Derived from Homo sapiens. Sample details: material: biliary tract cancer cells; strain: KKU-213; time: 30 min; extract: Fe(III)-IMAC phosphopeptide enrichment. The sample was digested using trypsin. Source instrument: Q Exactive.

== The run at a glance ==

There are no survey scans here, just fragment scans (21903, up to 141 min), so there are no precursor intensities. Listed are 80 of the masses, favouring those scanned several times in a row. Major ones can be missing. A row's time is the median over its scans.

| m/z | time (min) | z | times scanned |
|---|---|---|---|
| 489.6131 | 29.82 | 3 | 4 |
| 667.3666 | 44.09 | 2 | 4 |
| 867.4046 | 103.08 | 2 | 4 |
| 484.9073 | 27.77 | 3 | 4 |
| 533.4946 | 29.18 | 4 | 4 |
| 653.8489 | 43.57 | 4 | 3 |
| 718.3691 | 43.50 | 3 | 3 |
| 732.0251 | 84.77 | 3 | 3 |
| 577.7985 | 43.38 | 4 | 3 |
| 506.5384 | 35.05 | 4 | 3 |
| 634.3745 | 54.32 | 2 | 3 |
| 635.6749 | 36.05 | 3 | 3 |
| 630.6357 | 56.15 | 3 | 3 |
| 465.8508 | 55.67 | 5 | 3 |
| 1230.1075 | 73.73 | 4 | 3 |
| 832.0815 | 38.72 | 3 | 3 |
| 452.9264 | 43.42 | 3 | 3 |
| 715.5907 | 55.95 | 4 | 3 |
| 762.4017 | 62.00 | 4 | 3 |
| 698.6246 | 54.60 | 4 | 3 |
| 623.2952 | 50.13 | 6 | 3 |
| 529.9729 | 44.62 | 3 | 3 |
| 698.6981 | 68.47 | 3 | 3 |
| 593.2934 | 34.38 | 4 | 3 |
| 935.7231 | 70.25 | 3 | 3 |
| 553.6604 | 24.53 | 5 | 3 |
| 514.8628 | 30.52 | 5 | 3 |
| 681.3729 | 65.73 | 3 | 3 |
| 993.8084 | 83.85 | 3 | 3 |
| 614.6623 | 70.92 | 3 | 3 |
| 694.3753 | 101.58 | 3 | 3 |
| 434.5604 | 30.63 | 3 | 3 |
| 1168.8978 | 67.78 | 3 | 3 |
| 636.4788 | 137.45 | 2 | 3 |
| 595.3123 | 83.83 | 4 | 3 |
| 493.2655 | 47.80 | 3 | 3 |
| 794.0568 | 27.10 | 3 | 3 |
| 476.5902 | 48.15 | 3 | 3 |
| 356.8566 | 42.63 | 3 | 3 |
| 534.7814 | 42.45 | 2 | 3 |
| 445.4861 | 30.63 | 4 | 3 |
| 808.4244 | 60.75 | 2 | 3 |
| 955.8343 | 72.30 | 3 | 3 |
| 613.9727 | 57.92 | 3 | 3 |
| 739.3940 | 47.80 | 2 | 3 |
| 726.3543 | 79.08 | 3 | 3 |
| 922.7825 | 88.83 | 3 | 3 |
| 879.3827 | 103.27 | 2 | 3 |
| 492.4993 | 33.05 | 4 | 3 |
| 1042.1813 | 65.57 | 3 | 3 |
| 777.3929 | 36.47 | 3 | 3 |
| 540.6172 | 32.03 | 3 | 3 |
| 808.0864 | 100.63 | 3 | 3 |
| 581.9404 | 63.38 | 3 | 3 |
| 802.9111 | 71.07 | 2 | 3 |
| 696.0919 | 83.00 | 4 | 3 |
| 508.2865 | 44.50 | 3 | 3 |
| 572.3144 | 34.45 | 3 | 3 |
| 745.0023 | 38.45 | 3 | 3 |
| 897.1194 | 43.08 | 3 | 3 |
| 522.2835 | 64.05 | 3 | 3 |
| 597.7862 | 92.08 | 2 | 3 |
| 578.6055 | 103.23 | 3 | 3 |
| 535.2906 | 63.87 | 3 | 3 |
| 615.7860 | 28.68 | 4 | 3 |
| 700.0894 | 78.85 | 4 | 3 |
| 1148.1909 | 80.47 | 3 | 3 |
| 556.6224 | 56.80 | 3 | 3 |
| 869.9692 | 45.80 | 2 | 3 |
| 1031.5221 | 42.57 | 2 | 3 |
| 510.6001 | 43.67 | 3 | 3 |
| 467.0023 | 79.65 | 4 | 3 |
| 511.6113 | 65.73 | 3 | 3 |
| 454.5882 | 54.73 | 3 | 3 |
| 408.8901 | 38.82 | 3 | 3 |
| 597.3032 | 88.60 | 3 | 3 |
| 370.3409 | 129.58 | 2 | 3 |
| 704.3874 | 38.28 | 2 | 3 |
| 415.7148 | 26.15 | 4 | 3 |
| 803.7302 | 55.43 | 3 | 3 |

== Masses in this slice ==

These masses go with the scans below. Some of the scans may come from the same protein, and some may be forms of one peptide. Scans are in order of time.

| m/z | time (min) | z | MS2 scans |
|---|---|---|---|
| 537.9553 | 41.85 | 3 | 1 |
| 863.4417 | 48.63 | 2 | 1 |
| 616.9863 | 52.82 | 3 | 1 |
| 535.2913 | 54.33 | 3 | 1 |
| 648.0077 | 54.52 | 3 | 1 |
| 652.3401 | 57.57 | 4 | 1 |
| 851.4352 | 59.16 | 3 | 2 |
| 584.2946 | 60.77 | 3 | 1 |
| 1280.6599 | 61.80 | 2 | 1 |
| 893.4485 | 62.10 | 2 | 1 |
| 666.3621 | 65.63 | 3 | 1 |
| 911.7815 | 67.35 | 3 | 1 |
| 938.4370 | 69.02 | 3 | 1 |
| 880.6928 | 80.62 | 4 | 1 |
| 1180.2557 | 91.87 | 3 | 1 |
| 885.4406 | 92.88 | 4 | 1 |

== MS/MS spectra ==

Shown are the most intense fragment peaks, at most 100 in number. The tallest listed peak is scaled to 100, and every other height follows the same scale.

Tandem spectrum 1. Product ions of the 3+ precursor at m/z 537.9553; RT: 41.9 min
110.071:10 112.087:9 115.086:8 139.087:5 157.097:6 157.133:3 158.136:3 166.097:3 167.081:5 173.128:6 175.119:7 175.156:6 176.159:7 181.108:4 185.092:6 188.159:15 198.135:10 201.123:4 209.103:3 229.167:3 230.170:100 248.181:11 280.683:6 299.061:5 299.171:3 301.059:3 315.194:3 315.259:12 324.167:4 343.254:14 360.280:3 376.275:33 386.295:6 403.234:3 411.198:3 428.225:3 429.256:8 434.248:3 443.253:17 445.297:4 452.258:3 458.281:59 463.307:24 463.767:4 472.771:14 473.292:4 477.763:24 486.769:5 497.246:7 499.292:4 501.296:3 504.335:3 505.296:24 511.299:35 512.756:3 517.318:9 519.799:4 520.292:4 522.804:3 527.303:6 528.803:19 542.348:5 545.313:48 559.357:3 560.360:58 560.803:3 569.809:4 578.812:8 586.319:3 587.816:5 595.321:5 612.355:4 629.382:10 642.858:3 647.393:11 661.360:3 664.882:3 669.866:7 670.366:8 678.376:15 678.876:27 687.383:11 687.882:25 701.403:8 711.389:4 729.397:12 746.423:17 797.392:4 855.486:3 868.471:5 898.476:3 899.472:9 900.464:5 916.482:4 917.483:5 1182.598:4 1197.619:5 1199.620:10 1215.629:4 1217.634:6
Suggested sequence: (+229.16)-LDSPSRS(+79.97)PSK(+229.16)
Posterior probability: 99%
Other possibilities: none in contention
Peak annotations: 112.09 R-NH3 immonium | 157.10 int. SP-CO | 167.08 int. SP-H2O | 185.09 int. SP | 230.17 intact tag | 280.68 y3++ | 315.19 y4-H3PO4++ | 315.26 a1 | 343.25 b1 | 376.28 y1 | 428.23 int. SPSR | 434.25 b6-H2O++ | 443.25 b6++ | 445.30 y2-H2O | 458.28 b2 | 463.31 y2 | 477.76 b7-H3PO4++ | 505.30 prec-H3PO4+++ | 517.32 a3 | 527.30 b3-H2O | 528.80 y8-H3PO4++ | 542.35 y3-H2O | 545.31 b3 | 560.36 y3 | 569.81 b9-H3PO4++ | 586.32 y9-H3PO4++ | 629.38 y4-H3PO4 | 701.40 a5 | 711.39 b5-H2O | 729.40 b5 | 868.47 b6-NH3

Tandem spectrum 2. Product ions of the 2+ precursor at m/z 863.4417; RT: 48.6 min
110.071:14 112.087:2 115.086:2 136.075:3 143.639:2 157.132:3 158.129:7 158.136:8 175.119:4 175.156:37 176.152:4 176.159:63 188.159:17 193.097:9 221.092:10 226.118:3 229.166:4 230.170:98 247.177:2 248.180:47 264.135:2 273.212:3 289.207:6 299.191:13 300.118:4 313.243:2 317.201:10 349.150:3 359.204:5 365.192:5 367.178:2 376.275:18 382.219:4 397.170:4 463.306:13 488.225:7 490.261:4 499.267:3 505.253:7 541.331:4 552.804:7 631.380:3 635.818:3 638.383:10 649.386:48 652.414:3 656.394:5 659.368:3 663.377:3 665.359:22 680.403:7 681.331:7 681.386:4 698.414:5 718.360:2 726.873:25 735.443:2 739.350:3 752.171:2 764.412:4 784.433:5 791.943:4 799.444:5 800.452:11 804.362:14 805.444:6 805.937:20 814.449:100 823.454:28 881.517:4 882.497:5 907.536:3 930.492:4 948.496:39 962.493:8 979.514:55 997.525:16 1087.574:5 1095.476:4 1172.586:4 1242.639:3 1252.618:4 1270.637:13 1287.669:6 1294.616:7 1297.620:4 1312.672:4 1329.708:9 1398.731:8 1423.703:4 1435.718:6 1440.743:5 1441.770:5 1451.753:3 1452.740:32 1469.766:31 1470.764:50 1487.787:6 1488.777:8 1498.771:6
Suggested sequence: (+229.16)-S(+79.97)PQRPSDWSK(+229.16)
Posterior probability: 99%
Other possibilities: none in contention
Peak annotations: 112.09 R-NH3 immonium | 230.17 intact tag | 300.12 int. PSD | 376.28 y1 | 382.22 int. PQR | 397.17 b1 | 463.31 y2 | 490.26 b7-H3PO4++ | 552.80 y7++ | 631.38 y3-H2O | 649.39 y3 | 665.36 y9++ | 680.40 b4-H3PO4 | 681.33 int. PQRPSD | 764.41 y4 | 814.45 prec-H3PO4++ | 930.49 y6-H2O | 948.50 y6 | 979.51 b7-H3PO4 | 1087.57 y7-NH3 | 1252.62 b9-H3PO4 | 1312.67 y9-NH3 | 1329.71 y9

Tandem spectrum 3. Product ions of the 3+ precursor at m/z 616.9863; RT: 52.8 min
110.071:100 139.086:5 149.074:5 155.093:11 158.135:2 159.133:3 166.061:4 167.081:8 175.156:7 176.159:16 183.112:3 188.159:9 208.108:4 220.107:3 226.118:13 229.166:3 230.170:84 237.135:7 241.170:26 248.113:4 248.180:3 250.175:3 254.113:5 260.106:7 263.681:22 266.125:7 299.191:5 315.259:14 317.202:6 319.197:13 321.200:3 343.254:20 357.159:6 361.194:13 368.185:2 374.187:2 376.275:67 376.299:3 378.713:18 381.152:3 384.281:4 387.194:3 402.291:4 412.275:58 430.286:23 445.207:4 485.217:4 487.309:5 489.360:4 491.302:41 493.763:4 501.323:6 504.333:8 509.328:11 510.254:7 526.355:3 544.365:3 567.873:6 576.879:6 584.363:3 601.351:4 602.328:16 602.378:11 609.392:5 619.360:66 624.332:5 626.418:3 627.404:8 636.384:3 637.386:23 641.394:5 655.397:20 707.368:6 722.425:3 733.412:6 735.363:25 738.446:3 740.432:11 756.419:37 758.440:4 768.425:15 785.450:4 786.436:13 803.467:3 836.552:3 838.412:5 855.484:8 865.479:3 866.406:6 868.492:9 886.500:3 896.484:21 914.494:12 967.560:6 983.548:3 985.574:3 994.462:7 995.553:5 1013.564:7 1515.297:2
Suggested sequence: (+229.16)-LS(+79.97)PQMQVHQDK(+229.16)
Posterior probability: 99%
Other possibilities: none in contention
Peak annotations: 110.07 H immonium | 226.12 int. PQ | 230.17 intact tag | 237.14 int. VH | 260.11 int. QM | 266.13 int. HQ | 315.26 a1 | 343.25 b1 | 357.16 int. PQM | 376.28 y1 | 378.71 y4++ | 381.15 int. HQD | 412.28 b2-H3PO4 | 485.22 int. PQMQ | 491.30 y2 | 509.33 b3-H3PO4 | 510.25 b2 | 601.35 y3-H2O | 602.33 y3-NH3 | 619.36 y3 | 637.39 b4-H3PO4 | 707.37 a4 | 735.36 b4 | 756.42 y4 | 768.43 b5-H3PO4 | 838.41 a5 | 855.48 y5 | 866.41 b5 | 896.48 b6-H3PO4 | 983.55 y6 | 994.46 b6 | 995.55 b7-H3PO4

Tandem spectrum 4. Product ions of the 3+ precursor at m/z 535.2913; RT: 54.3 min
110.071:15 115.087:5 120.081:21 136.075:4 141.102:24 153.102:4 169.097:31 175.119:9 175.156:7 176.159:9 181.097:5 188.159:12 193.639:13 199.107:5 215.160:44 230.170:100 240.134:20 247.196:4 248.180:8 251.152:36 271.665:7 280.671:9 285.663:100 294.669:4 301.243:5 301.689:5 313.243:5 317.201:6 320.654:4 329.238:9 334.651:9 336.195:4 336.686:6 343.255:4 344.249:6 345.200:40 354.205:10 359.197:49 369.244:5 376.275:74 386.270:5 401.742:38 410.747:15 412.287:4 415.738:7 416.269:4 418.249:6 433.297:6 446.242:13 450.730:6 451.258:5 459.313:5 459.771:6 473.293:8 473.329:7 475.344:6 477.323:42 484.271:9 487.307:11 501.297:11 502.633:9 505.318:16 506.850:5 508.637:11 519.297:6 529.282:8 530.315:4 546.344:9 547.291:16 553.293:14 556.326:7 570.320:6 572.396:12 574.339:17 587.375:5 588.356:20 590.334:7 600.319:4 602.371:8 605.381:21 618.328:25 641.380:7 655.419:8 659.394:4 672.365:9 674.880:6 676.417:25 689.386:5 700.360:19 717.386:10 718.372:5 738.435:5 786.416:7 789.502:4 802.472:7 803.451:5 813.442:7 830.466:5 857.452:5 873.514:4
Suggested sequence: (+229.16)-RDS(+79.97)FLAQTK(+229.16)
Posterior probability: 99%
Other possibilities: none in contention
Peak annotations: 120.08 F immonium | 193.64 b1++ | 230.17 intact tag | 251.15 b2++ | 285.66 b3-H3PO4++ | 334.65 b3++ | 359.20 b4-H3PO4++ | 376.28 y1 | 386.27 b1 | 415.74 b5-H3PO4++ | 451.26 b6-H3PO4++ | 459.31 y2-H2O | 477.32 y2 | 484.27 b2-NH3 | 501.30 b2 | 502.63 prec-H3PO4+++ | 529.28 prec-H2O+++ | 570.32 b3-H3PO4 | 587.38 y3-H2O | 588.36 y3-NH3 | 605.38 y3 | 659.39 y4-NH3 | 676.42 y4 | 717.39 b4-H3PO4 | 789.50 y5 | 830.47 b5-H3PO4

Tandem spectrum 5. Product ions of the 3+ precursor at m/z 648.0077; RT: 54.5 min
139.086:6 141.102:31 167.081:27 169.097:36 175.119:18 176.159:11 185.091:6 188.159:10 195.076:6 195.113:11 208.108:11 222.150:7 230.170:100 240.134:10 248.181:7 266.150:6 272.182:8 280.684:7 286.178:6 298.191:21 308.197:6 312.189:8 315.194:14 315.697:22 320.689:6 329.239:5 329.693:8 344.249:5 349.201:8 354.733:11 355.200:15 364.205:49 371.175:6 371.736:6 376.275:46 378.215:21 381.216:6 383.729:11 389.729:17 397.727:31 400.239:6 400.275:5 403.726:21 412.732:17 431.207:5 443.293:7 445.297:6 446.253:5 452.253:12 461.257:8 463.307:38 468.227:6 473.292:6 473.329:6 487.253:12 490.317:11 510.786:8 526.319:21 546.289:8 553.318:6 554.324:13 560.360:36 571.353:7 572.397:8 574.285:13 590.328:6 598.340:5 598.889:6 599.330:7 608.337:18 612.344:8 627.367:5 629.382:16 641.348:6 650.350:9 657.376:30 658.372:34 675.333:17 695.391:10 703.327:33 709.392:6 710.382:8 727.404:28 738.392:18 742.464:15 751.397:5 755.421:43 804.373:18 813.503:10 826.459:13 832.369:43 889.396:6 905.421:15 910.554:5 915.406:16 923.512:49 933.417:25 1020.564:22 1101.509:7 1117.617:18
Suggested sequence: (+229.16)-RGQS(+79.97)SPPPAPPIC(+57.02)LR
Posterior probability: 65%
Other possibilities: (+229.16)-RGQSS(+79.97)PPPAPPIC(+57.02)LR (25%)
The site of the modification is ambiguous.
Peak annotations for the leading candidate: 175.12 y1 | 222.15 b2++ | 230.17 intact tag | 266.15 int. PPA | 286.18 b3++ | 308.20 int. PPI | 320.69 b4-H3PO4++ | 364.21 b5-H3PO4++ | 371.18 int. PIC(+57.02) | 378.22 y6++ | 412.73 b6-H3PO4++ | 431.21 y3-NH3 | 443.29 b2 | 461.26 b7-H3PO4++ | 468.23 int. PPIC(+57.02) | 510.79 y9++ | 554.32 b3-NH3 | 571.35 b3 | 641.35 y5-NH3 | 658.37 y5 | 727.40 b5-H3PO4 | 738.39 y6-NH3 | 755.42 y6 | 826.46 y7 | 923.51 y8 | 1020.56 y9 | 1117.62 y10

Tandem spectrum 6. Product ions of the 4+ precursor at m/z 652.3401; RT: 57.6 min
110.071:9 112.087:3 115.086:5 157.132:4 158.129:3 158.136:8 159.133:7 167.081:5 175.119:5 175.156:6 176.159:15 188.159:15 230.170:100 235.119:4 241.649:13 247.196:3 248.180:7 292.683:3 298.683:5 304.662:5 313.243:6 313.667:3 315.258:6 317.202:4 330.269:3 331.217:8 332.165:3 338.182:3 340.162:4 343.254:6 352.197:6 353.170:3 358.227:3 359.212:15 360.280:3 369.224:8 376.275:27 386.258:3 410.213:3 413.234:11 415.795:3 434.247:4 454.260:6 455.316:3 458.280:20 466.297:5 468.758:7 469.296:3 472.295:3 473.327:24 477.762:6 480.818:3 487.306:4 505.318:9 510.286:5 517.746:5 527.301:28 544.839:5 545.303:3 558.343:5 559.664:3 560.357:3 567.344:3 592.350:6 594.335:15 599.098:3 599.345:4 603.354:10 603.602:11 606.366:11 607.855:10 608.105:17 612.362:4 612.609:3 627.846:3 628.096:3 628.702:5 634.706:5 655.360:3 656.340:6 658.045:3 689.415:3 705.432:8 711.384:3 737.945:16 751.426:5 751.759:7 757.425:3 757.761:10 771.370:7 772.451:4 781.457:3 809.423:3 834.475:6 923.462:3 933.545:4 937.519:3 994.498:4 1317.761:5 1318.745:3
Compared with scan 1, this peptide measures about 994.49 Da heavier. Recurring here: that scan's b1, b2 and y1.
Suggested sequence: (+229.16)-LDS(+79.97)PSRS(+79.97)PSK(+229.16)VEVTEK(+229.16)
Posterior probability: 75%
Other possibilities: (+229.16)-LDSPS(+79.97)RS(+79.97)PSK(+229.16)VEVTEK(+229.16) (20%)
The site of the modification is ambiguous.
Peak annotations for the leading candidate: 112.09 R-NH3 immonium | 230.17 intact tag | 315.26 a1 | 343.25 b1 | 376.28 y1 | 434.25 b6-H3PO4++ | 458.28 b2 | 487.31 y2-H2O | 505.32 y2 | 517.75 b7-H3PO4++ | 527.30 b3-H3PO4 | 606.37 y3 | 627.85 prec-H3PO4++++ | 628.10 prec-H3PO4++++ iso1 | 689.42 y8++ | 705.43 y4 | 711.38 b5-H3PO4 | 737.95 y9++ | 772.45 y10-H3PO4++ | 834.48 y5 | 933.55 y6

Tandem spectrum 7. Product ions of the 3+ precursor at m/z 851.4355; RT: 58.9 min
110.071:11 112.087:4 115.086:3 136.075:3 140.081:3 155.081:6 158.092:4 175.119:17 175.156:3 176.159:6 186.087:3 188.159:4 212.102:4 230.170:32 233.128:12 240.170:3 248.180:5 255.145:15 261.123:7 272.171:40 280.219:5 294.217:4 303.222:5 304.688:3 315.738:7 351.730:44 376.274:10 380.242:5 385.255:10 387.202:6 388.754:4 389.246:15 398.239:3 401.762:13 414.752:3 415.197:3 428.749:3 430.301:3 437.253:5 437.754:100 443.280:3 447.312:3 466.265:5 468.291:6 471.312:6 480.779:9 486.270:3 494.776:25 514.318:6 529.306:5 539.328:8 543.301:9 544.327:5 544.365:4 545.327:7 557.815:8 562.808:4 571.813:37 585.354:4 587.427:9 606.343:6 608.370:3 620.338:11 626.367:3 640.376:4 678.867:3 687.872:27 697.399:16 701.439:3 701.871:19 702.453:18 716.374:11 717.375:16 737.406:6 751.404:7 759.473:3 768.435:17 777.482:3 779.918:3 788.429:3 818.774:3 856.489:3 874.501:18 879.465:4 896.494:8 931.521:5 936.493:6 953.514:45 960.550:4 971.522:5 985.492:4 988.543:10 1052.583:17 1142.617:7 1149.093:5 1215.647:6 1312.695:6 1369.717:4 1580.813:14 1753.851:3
Suggested sequence: (+229.16)-K(+229.16)DSNGPSDPGGGIEMSEFIR with an M+1 precursor
Posterior probability: 30%
Other possibilities: none in contention
Peak annotations: 112.09 R-NH3 immonium | 158.09 y1-NH3 | 175.12 y1 | 230.17 intact tag | 294.22 b1++ | 351.73 b2++ | 480.78 b5++ | 529.31 b6++ | 587.43 b1 | 678.87 b9++ | 702.45 b2 | 960.55 b5 | 985.49 b16-H2O++

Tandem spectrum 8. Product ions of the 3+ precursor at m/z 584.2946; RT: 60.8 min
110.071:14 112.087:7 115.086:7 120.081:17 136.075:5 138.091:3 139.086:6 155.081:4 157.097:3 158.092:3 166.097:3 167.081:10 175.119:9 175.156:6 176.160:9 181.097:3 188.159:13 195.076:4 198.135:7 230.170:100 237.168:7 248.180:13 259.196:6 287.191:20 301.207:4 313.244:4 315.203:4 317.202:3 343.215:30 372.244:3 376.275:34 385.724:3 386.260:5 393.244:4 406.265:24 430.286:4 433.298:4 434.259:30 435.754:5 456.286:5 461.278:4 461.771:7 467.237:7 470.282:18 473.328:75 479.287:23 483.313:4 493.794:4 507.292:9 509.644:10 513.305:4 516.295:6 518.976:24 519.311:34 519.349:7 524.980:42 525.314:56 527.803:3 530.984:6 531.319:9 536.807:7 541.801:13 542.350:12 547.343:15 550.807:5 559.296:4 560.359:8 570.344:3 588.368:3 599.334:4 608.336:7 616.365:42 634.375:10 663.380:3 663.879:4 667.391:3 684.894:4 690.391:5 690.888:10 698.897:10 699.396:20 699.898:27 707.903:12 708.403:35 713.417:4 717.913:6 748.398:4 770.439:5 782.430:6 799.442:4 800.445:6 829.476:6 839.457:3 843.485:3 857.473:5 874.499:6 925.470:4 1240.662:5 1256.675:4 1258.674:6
Suggested sequence: (+229.16)-GFLS(+79.97)PGSRS(+79.97)PK(+229.16)
Posterior probability: 85%
Other possibilities: (+229.16)-GFLS(+79.97)PGS(+79.97)RSPK(+229.16) (15%)
The site of the modification is ambiguous.
Peak annotations for the leading candidate: 112.09 R-NH3 immonium | 120.08 F immonium | 230.17 intact tag | 237.17 y2++ | 259.20 a1 | 287.19 b1 | 376.28 y1 | 393.24 y5-H3PO4++ | 406.27 a2 | 434.26 b2 | 470.28 y7-H3PO4++ | 473.33 y2 | 507.29 b8-H3PO4++ | 519.35 a3 | 542.35 y3-H3PO4 | 547.34 b3 | 616.37 b4-H3PO4 | 713.42 b5-H3PO4 | 770.44 b6-H3PO4 | 857.47 b7-H3PO4

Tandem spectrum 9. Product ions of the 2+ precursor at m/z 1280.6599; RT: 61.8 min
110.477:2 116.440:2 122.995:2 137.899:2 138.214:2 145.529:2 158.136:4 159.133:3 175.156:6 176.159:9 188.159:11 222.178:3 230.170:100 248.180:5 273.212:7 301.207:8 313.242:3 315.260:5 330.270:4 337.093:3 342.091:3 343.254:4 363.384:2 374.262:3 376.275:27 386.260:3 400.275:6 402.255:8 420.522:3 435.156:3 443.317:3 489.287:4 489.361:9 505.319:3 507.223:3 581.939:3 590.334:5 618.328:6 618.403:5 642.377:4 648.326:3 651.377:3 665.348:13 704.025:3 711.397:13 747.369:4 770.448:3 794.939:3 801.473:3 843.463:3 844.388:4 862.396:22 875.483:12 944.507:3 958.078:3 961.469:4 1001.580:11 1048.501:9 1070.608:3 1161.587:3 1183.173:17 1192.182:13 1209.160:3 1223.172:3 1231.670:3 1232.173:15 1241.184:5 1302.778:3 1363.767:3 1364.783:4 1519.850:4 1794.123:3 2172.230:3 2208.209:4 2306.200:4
Suggested sequence: (+229.16)-ATSEEDVSIK(+229.16)S(+79.97)PIC(+57.02)EK(+229.16)
Posterior probability: 99%
Other possibilities: none in contention
Peak annotations: 230.17 intact tag | 273.21 a1 | 301.21 b1 | 374.26 a2 | 376.28 y1 | 402.26 b2 | 489.29 b3 | 505.32 y2 | 590.33 a4 | 618.33 b4 | 648.33 y3-NH3 | 665.35 y3 | 747.37 b5 | 844.39 b6-H2O | 862.40 b6 | 875.48 y5 | 944.51 y6-H3PO4 | 961.47 b7 | 1048.50 b8 | 1161.59 b9 | 1231.67 prec-H3PO4++

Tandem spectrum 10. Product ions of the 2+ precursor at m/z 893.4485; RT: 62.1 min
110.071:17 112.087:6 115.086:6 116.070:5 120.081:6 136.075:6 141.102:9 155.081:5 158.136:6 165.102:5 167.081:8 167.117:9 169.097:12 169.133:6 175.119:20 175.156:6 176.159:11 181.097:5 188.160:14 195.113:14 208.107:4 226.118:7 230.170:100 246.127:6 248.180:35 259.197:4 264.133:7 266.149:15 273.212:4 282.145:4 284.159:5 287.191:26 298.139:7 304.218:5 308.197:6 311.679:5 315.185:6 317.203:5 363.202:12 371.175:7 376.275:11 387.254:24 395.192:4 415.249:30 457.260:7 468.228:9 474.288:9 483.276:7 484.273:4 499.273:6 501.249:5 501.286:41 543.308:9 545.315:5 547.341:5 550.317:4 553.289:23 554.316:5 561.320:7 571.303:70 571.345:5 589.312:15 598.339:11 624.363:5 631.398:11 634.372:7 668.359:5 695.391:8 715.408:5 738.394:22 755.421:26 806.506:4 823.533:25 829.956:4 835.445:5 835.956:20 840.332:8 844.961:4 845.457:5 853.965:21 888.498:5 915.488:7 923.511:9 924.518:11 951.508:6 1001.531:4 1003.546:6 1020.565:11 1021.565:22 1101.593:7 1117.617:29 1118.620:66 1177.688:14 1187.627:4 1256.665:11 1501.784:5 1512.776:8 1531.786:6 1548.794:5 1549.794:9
Suggested sequence: (+229.16)-GQSS(+79.97)PPPAPPIC(+57.02)LR
Posterior probability: 65%
Other possibilities: (+229.16)-GQS(+79.97)SPPPAPPIC(+57.02)LR (35%)
The site of the modification is ambiguous.
Peak annotations for the leading candidate: 112.09 R-NH3 immonium | 175.12 y1 | 230.17 intact tag | 259.20 a1 | 266.15 int. PPA | 287.19 b1 | 308.20 int. PPI | 363.20 int. PPPA | 371.18 int. PIC(+57.02) | 387.25 a2 | 415.25 b2 | 468.23 int. PPIC(+57.02) | 474.29 a3 | 484.27 b3-H2O | 543.31 y4-H2O | 561.32 y4 | 571.30 b4-H3PO4 | 668.36 b5-H3PO4 | 738.39 y6-NH3 | 755.42 y6 | 923.51 y8 | 924.52 y8 iso1 | 1003.55 y9-NH3 | 1020.57 y9 | 1117.62 y10

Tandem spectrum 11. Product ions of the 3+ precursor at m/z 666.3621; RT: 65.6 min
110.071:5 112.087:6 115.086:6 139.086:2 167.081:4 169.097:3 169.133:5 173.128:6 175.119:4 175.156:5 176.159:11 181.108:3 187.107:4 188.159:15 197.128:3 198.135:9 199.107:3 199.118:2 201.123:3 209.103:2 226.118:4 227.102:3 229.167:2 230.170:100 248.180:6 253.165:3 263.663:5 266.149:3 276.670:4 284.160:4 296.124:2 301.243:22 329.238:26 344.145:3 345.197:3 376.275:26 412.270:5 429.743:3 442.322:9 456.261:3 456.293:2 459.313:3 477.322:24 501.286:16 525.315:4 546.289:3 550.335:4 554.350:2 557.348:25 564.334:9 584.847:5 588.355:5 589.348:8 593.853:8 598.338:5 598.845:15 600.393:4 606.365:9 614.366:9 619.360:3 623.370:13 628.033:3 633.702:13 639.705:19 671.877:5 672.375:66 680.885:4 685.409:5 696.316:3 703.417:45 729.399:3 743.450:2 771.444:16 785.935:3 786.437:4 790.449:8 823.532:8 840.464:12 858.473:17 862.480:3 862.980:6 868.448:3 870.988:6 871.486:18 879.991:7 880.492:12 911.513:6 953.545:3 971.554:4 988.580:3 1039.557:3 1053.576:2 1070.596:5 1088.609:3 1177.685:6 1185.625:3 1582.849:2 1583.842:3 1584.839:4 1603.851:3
Suggested sequence: (+229.16)-VLDDVSIRS(+79.97)PETK(+229.16)
Posterior probability: 99%
Other possibilities: none in contention
Peak annotations: 112.09 R-NH3 immonium | 169.10 int. VS-H2O | 173.13 int. SI-CO | 187.11 int. VS | 199.11 int. PE-CO | 201.12 int. SI | 227.10 int. PE | 230.17 intact tag | 301.24 a1 | 329.24 b1 | 344.15 int. LDD | 376.28 y1 | 442.32 b2 | 456.29 int. VSIR | 459.31 y2-H2O | 477.32 y2 | 557.35 b3 | 564.33 b8++ | 588.36 y3-H2O | 598.85 b9-H3PO4++ | 606.37 y3 | 614.37 y9-H3PO4++ | 633.70 prec-H3PO4+++ | 671.88 y10-H3PO4++ | 672.38 b4 | 685.41 y4-H2O | 703.42 y4 | 743.45 a5 | 771.44 b5 | 785.94 y12-H3PO4++ | 786.44 y12-H3PO4++ iso1 | 840.46 b6-H2O | 858.47 b6 | 953.55 b7-H2O | 971.55 b7

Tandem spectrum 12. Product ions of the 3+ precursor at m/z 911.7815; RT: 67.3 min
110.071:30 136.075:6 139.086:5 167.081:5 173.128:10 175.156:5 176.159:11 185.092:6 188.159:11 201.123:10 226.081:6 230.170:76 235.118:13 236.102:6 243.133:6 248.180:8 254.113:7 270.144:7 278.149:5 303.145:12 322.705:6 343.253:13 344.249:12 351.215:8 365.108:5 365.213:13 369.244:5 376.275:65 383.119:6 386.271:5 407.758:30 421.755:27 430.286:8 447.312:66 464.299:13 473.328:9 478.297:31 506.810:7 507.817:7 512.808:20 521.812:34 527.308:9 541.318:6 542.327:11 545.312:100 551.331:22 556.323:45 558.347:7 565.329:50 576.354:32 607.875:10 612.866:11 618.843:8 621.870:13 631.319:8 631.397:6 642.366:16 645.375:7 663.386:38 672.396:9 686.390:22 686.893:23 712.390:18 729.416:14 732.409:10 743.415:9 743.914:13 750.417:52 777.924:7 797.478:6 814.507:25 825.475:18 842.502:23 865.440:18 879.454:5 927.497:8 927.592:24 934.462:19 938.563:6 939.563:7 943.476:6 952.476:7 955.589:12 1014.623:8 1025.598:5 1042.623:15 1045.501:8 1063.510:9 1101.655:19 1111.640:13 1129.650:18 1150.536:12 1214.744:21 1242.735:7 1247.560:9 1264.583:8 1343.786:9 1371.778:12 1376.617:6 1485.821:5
Suggested sequence: (+229.16)-RASQGLLSSIENS(+79.97)ESDSSEAK(+229.16)
Posterior probability: 90%
Other possibilities: (+229.16)-RASQGLLSSIENSES(+79.97)DSSEAK(+229.16) (5%)
The site of the modification is ambiguous.
Peak annotations for the leading candidate: 173.13 int. LS-CO | 201.12 int. LS | 230.17 intact tag | 243.13 int. IE | 365.21 b5++ | 376.28 y1 | 386.27 b1 | 421.76 b6++ | 430.29 y2-NH3 | 447.31 y2 | 478.30 b7++ | 512.81 b8-H2O++ | 521.81 b8++ | 527.31 b3-NH3 | 556.32 b9-H2O++ | 558.35 y3-H2O | 565.33 b9++ | 576.35 y3 | 612.87 b10-H2O++ | 621.87 b10++ | 645.38 y4-H2O | 663.39 y4 | 672.40 b4 | 686.39 b11++ | 686.89 b11++ iso1 | 712.39 b5-NH3 | 729.42 b5 | 732.41 y5-H2O | 743.42 b12++ | 743.91 b12++ iso1 | 750.42 y5 | 777.92 b13-H3PO4++ | 814.51 a6 | 825.48 b6-NH3 | 842.50 b6 | 865.44 y6 | 927.59 a7 | 934.46 y7-H2O | 938.56 b7-NH3 | 939.56 b7-NH3 iso1 | 943.48 b16-H3PO4++ | 952.48 y7 | 955.59 b7 | 1014.62 a8 | 1025.60 b8-NH3 | 1042.62 b8 | 1063.51 y8-H2O | 1101.66 a9 | 1111.64 b9-H2O | 1129.65 b9 | 1150.54 y9-H3PO4 | 1214.74 a10 | 1242.74 b10 | 1264.58 y10-H3PO4 | 1343.79 a11 | 1371.78 b11 | 1485.82 b12

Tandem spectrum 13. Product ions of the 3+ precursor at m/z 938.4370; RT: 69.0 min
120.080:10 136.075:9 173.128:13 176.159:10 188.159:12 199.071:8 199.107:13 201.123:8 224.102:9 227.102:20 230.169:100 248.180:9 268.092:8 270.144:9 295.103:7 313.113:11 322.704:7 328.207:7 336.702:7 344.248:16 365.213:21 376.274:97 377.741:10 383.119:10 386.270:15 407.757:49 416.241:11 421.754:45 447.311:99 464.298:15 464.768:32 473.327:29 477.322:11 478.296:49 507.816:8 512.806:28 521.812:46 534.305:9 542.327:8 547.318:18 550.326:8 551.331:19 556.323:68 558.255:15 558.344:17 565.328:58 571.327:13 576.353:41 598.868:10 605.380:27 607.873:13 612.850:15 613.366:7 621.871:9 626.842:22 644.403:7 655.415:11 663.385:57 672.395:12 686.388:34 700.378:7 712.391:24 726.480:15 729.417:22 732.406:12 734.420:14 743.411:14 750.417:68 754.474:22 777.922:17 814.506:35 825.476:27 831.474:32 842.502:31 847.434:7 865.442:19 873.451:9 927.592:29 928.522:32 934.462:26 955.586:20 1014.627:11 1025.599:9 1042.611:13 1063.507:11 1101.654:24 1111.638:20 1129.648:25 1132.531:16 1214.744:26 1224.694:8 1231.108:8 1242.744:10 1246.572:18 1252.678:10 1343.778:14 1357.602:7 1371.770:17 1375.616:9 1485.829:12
Relative to scan 12, this peptide measures about 79.97 Da heavier. Recurring here: scan 12's b12, b12++, y1, y2, y3, y4, y5 and y6.
Suggested sequence: (+229.16)-RASQGLLSSIENS(+79.97)ES(+79.97)DSSEAK(+229.16)
Posterior probability: 99%
Other possibilities: none in contention
Peak annotations: 173.13 int. LS-CO | 201.12 int. LS | 230.17 intact tag | 336.70 b4++ | 365.21 b5++ | 376.27 y1 | 386.27 b1 | 421.75 b6++ | 447.31 y2 | 478.30 b7++ | 512.81 b8-H2O++ | 521.81 b8++ | 556.32 b9-H2O++ | 558.34 y3-H2O | 565.33 b9++ | 576.35 y3 | 621.87 b10++ | 644.40 a4 | 663.39 y4 | 672.40 b4 | 686.39 b11++ | 712.39 b5-NH3 | 729.42 b5 | 732.41 y5-H2O | 743.41 b12++ | 750.42 y5 | 777.92 b13-H3PO4++ | 814.51 a6 | 825.48 b6-NH3 | 842.50 b6 | 847.43 y6-H2O | 865.44 y6 | 927.59 a7 | 934.46 y7-H3PO4 | 955.59 b7 | 1014.63 a8 | 1025.60 b8-NH3 | 1042.61 b8 | 1063.51 y8-H3PO4 | 1101.65 a9 | 1111.64 b9-H2O | 1129.65 b9 | 1343.78 a11 | 1371.77 b11 | 1485.83 b12

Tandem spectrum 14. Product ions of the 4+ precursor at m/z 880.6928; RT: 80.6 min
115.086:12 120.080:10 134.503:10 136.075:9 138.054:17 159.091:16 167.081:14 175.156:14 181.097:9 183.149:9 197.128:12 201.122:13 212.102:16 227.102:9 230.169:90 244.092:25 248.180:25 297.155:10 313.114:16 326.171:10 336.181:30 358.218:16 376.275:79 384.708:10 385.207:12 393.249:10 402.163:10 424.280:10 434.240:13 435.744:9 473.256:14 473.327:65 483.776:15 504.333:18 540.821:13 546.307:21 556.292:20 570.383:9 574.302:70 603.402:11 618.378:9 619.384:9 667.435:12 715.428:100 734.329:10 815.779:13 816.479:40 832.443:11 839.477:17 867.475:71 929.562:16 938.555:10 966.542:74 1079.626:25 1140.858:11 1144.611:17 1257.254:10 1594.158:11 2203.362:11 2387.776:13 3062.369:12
Suggested sequence: (+229.16)-ENTPPVVIS(+79.97)ADQMVNEDSQVQITPNQK(+229.16)
Posterior probability: 50%
Other possibilities: (+229.16)-ENTPPVVISADQMVNEDS(+79.97)QVQITPNQK(+229.16) (40%)
The site of the modification is ambiguous.
Peak annotations for the leading candidate: 197.13 int. PV | 212.10 int. PN | 230.17 intact tag | 244.09 int. DQ | 358.22 y4++ | 376.28 y1 | 393.25 int. PPVV | 473.26 b2 | 504.33 y2 | 546.31 a3 | 556.29 b3-H2O | 574.30 b3 | 618.38 y3 | 715.43 y4 | 816.48 y5 | 839.48 a6 | 867.48 b6 | 929.56 y6 | 938.56 a7 | 966.54 b7 | 1079.63 b8

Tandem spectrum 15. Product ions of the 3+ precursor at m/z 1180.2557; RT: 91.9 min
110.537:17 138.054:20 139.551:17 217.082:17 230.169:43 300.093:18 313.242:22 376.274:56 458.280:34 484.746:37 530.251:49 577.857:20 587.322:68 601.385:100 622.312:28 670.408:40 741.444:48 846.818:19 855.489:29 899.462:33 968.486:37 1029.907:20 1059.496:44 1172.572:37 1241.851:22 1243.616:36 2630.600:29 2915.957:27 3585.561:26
Suggested sequence: (+229.16)-VEEPSQC(+57.02)LASGTAISELIIEDNNAS(+79.97)PQK(+229.16)
Posterior probability: 90%
Other possibilities: none in contention
Peak annotations: 217.08 int. SE | 230.17 intact tag | 376.27 y1 | 458.28 b2 | 587.32 b3 | 601.39 y3 | 670.41 y4-H3PO4 | 741.44 y5-H3PO4 | 855.49 y6-H3PO4 | 899.46 b6 | 1059.50 b7 | 1172.57 b8 | 1243.62 b9

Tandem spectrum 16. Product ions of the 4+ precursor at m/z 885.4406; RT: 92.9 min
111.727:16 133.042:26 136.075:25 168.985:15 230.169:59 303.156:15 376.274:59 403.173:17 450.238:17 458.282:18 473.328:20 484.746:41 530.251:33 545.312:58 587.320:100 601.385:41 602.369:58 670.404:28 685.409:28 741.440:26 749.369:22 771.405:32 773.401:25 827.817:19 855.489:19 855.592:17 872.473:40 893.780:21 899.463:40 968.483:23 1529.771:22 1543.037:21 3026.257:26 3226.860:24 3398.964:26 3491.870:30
The same neutral mass as scan 15, at another charge. Recurring here: that scan's b2, b3, b6, y1 and y3.
Suggested sequence: (+229.16)-VEEPSQC(+57.02)LASGTAISELIIEDNNAS(+79.97)PQK(+229.16)
Posterior probability: 90%
Other possibilities: none in contention
Peak annotations: 133.04 C(cam) immonium | 230.17 intact tag | 376.27 y1 | 458.28 b2 | 587.32 b3 | 601.39 y3 | 670.40 y4-H3PO4 | 741.44 y5-H3PO4 | 771.41 b5 | 855.49 y6-H3PO4 | 899.46 b6

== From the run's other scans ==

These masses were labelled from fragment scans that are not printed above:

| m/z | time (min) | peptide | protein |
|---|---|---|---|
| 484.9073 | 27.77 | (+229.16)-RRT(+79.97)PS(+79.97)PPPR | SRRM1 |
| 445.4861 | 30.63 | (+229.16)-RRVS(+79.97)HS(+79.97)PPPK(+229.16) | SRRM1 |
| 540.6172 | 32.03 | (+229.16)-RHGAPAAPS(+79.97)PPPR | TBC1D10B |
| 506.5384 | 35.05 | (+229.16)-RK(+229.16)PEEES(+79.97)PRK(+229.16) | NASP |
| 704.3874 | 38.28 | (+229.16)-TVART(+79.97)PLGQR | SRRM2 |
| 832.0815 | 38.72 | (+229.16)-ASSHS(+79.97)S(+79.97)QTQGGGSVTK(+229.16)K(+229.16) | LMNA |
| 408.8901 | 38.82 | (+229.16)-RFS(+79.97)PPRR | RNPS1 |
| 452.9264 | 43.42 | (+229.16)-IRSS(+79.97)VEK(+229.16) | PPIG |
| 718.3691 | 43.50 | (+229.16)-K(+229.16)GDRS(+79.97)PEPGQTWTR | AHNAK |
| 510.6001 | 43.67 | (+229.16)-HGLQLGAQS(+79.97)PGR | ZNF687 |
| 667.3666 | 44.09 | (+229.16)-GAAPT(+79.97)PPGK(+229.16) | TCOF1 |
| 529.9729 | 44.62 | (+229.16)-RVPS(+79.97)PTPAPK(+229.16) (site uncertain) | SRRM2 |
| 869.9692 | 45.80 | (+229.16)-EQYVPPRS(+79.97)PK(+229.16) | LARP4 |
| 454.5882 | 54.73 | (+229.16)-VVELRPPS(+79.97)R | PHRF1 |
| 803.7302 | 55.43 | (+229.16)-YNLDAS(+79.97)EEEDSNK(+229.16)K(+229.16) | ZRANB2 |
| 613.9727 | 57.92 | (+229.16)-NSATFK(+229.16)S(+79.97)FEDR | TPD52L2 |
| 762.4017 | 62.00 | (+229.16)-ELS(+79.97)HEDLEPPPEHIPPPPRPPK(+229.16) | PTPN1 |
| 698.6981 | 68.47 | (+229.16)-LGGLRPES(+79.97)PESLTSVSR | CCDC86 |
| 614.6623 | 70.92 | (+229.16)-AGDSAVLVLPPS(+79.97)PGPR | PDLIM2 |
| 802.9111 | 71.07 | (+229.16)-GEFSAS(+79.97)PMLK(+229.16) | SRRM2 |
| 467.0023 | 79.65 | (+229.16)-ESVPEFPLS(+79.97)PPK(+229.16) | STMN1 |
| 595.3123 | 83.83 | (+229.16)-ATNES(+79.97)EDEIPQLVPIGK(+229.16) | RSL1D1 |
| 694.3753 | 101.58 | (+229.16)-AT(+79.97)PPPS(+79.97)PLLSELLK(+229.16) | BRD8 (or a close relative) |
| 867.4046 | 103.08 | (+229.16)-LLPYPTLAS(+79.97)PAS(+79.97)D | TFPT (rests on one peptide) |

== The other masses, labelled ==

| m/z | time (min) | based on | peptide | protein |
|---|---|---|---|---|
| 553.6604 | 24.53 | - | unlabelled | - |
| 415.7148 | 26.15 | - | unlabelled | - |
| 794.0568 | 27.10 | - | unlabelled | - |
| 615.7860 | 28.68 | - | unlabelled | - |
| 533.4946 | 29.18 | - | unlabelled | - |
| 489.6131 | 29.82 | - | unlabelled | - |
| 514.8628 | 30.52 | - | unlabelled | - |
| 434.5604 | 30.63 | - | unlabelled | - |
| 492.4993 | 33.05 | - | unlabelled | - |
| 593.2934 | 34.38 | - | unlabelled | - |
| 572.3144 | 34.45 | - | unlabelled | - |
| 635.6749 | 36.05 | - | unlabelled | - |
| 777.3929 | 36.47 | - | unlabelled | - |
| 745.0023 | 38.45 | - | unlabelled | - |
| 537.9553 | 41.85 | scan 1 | (+229.16)-LDSPSRS(+79.97)PSK(+229.16) | C2CD2L |
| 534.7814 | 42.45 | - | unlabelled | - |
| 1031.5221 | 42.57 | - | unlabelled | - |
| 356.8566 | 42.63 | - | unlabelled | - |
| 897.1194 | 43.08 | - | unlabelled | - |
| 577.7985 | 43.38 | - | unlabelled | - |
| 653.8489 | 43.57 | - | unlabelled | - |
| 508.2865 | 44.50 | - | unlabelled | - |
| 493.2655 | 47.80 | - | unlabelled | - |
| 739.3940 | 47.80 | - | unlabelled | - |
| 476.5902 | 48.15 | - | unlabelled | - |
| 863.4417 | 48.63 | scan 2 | (+229.16)-S(+79.97)PQRPSDWSK(+229.16) | RIF1 |
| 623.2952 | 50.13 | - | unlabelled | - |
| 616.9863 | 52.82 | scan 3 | (+229.16)-LS(+79.97)PQMQVHQDK(+229.16) | BPTF |
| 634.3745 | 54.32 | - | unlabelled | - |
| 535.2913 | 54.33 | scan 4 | (+229.16)-RDS(+79.97)FLAQTK(+229.16) | RIF1 |
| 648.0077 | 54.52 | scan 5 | (+229.16)-RGQS(+79.97)SPPPAPPIC(+57.02)LR (site uncertain) | WDR62 |
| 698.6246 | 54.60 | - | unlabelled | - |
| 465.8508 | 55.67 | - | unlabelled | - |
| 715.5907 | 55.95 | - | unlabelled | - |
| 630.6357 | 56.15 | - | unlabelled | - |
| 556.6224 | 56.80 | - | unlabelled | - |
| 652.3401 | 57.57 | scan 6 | (+229.16)-LDS(+79.97)PSRS(+79.97)PSK(+229.16)VEVTEK(+229.16) (site uncertain) | C2CD2L |
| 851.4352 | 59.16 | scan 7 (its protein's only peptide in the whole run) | (+229.16)-K(+229.16)DSNGPSDPGGGIEMSEFIR with an M+1 precursor (only a guess) | PCNX1, if the peptide is right (rests on one peptide) |
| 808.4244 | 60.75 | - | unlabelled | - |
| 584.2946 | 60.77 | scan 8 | (+229.16)-GFLS(+79.97)PGSRS(+79.97)PK(+229.16) (site uncertain) | RIF1 |
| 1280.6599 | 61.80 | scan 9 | (+229.16)-ATSEEDVSIK(+229.16)S(+79.97)PIC(+57.02)EK(+229.16) | RIF1 |
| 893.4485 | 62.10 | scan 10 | (+229.16)-GQSS(+79.97)PPPAPPIC(+57.02)LR (site uncertain) | WDR62 |
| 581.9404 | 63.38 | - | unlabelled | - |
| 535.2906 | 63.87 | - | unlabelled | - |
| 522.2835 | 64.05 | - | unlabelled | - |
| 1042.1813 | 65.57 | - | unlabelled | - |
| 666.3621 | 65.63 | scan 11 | (+229.16)-VLDDVSIRS(+79.97)PETK(+229.16) | BPTF |
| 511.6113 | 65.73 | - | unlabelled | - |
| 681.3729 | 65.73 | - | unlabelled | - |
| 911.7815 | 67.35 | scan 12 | (+229.16)-RASQGLLSSIENS(+79.97)ESDSSEAK(+229.16) (site uncertain) | RIF1 |
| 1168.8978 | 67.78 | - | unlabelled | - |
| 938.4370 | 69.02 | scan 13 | (+229.16)-RASQGLLSSIENS(+79.97)ES(+79.97)DSSEAK(+229.16) | RIF1 |
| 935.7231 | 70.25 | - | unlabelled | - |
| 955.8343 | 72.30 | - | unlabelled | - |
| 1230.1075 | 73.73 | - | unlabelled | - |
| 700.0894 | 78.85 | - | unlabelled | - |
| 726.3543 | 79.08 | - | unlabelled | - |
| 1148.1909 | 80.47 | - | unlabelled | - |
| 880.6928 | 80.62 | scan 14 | (+229.16)-ENTPPVVIS(+79.97)ADQMVNEDSQVQITPNQK(+229.16) (site uncertain) | RIF1 |
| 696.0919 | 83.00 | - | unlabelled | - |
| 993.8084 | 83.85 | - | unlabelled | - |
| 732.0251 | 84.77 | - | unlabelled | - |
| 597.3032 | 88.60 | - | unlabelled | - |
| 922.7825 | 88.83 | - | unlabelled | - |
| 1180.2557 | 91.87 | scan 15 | (+229.16)-VEEPSQC(+57.02)LASGTAISELIIEDNNAS(+79.97)PQK(+229.16) | RIF1 |
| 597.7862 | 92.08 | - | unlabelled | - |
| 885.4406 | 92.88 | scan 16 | (+229.16)-VEEPSQC(+57.02)LASGTAISELIIEDNNAS(+79.97)PQK(+229.16) | RIF1 |
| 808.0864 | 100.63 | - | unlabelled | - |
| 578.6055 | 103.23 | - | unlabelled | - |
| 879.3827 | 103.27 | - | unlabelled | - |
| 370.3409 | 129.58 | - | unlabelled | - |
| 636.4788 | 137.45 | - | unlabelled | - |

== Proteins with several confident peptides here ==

- Scans 1 and 6: 2 peptides of Phospholipid transfer protein C2CD2L (C2CD2L, O14523). These scans cover residues 462-477 of its 706 residues.
- Scans 2, 4, 8, 9, 12, 13, 14, 15 and 16: 7 peptides of Telomere-associated protein RIF1 (RIF1, Q5UIP0). These scans cover residues 782-791, 1006-1014, 1386-1412, 1540-1560, 1606-1621, 2120-2147 and 2257-2267 of its 2472 residues.
- Scans 3 and 11: 2 peptides of Nucleosome-remodeling factor subunit BPTF (BPTF, Q12830). These scans cover residues 1292-1304 and 2369-2379 of its 3046 residues.
- Scans 5 and 10: 2 peptides of WD repeat-containing protein 62 (WDR62, O43379). These scans cover residues 29-43 of its 1518 residues.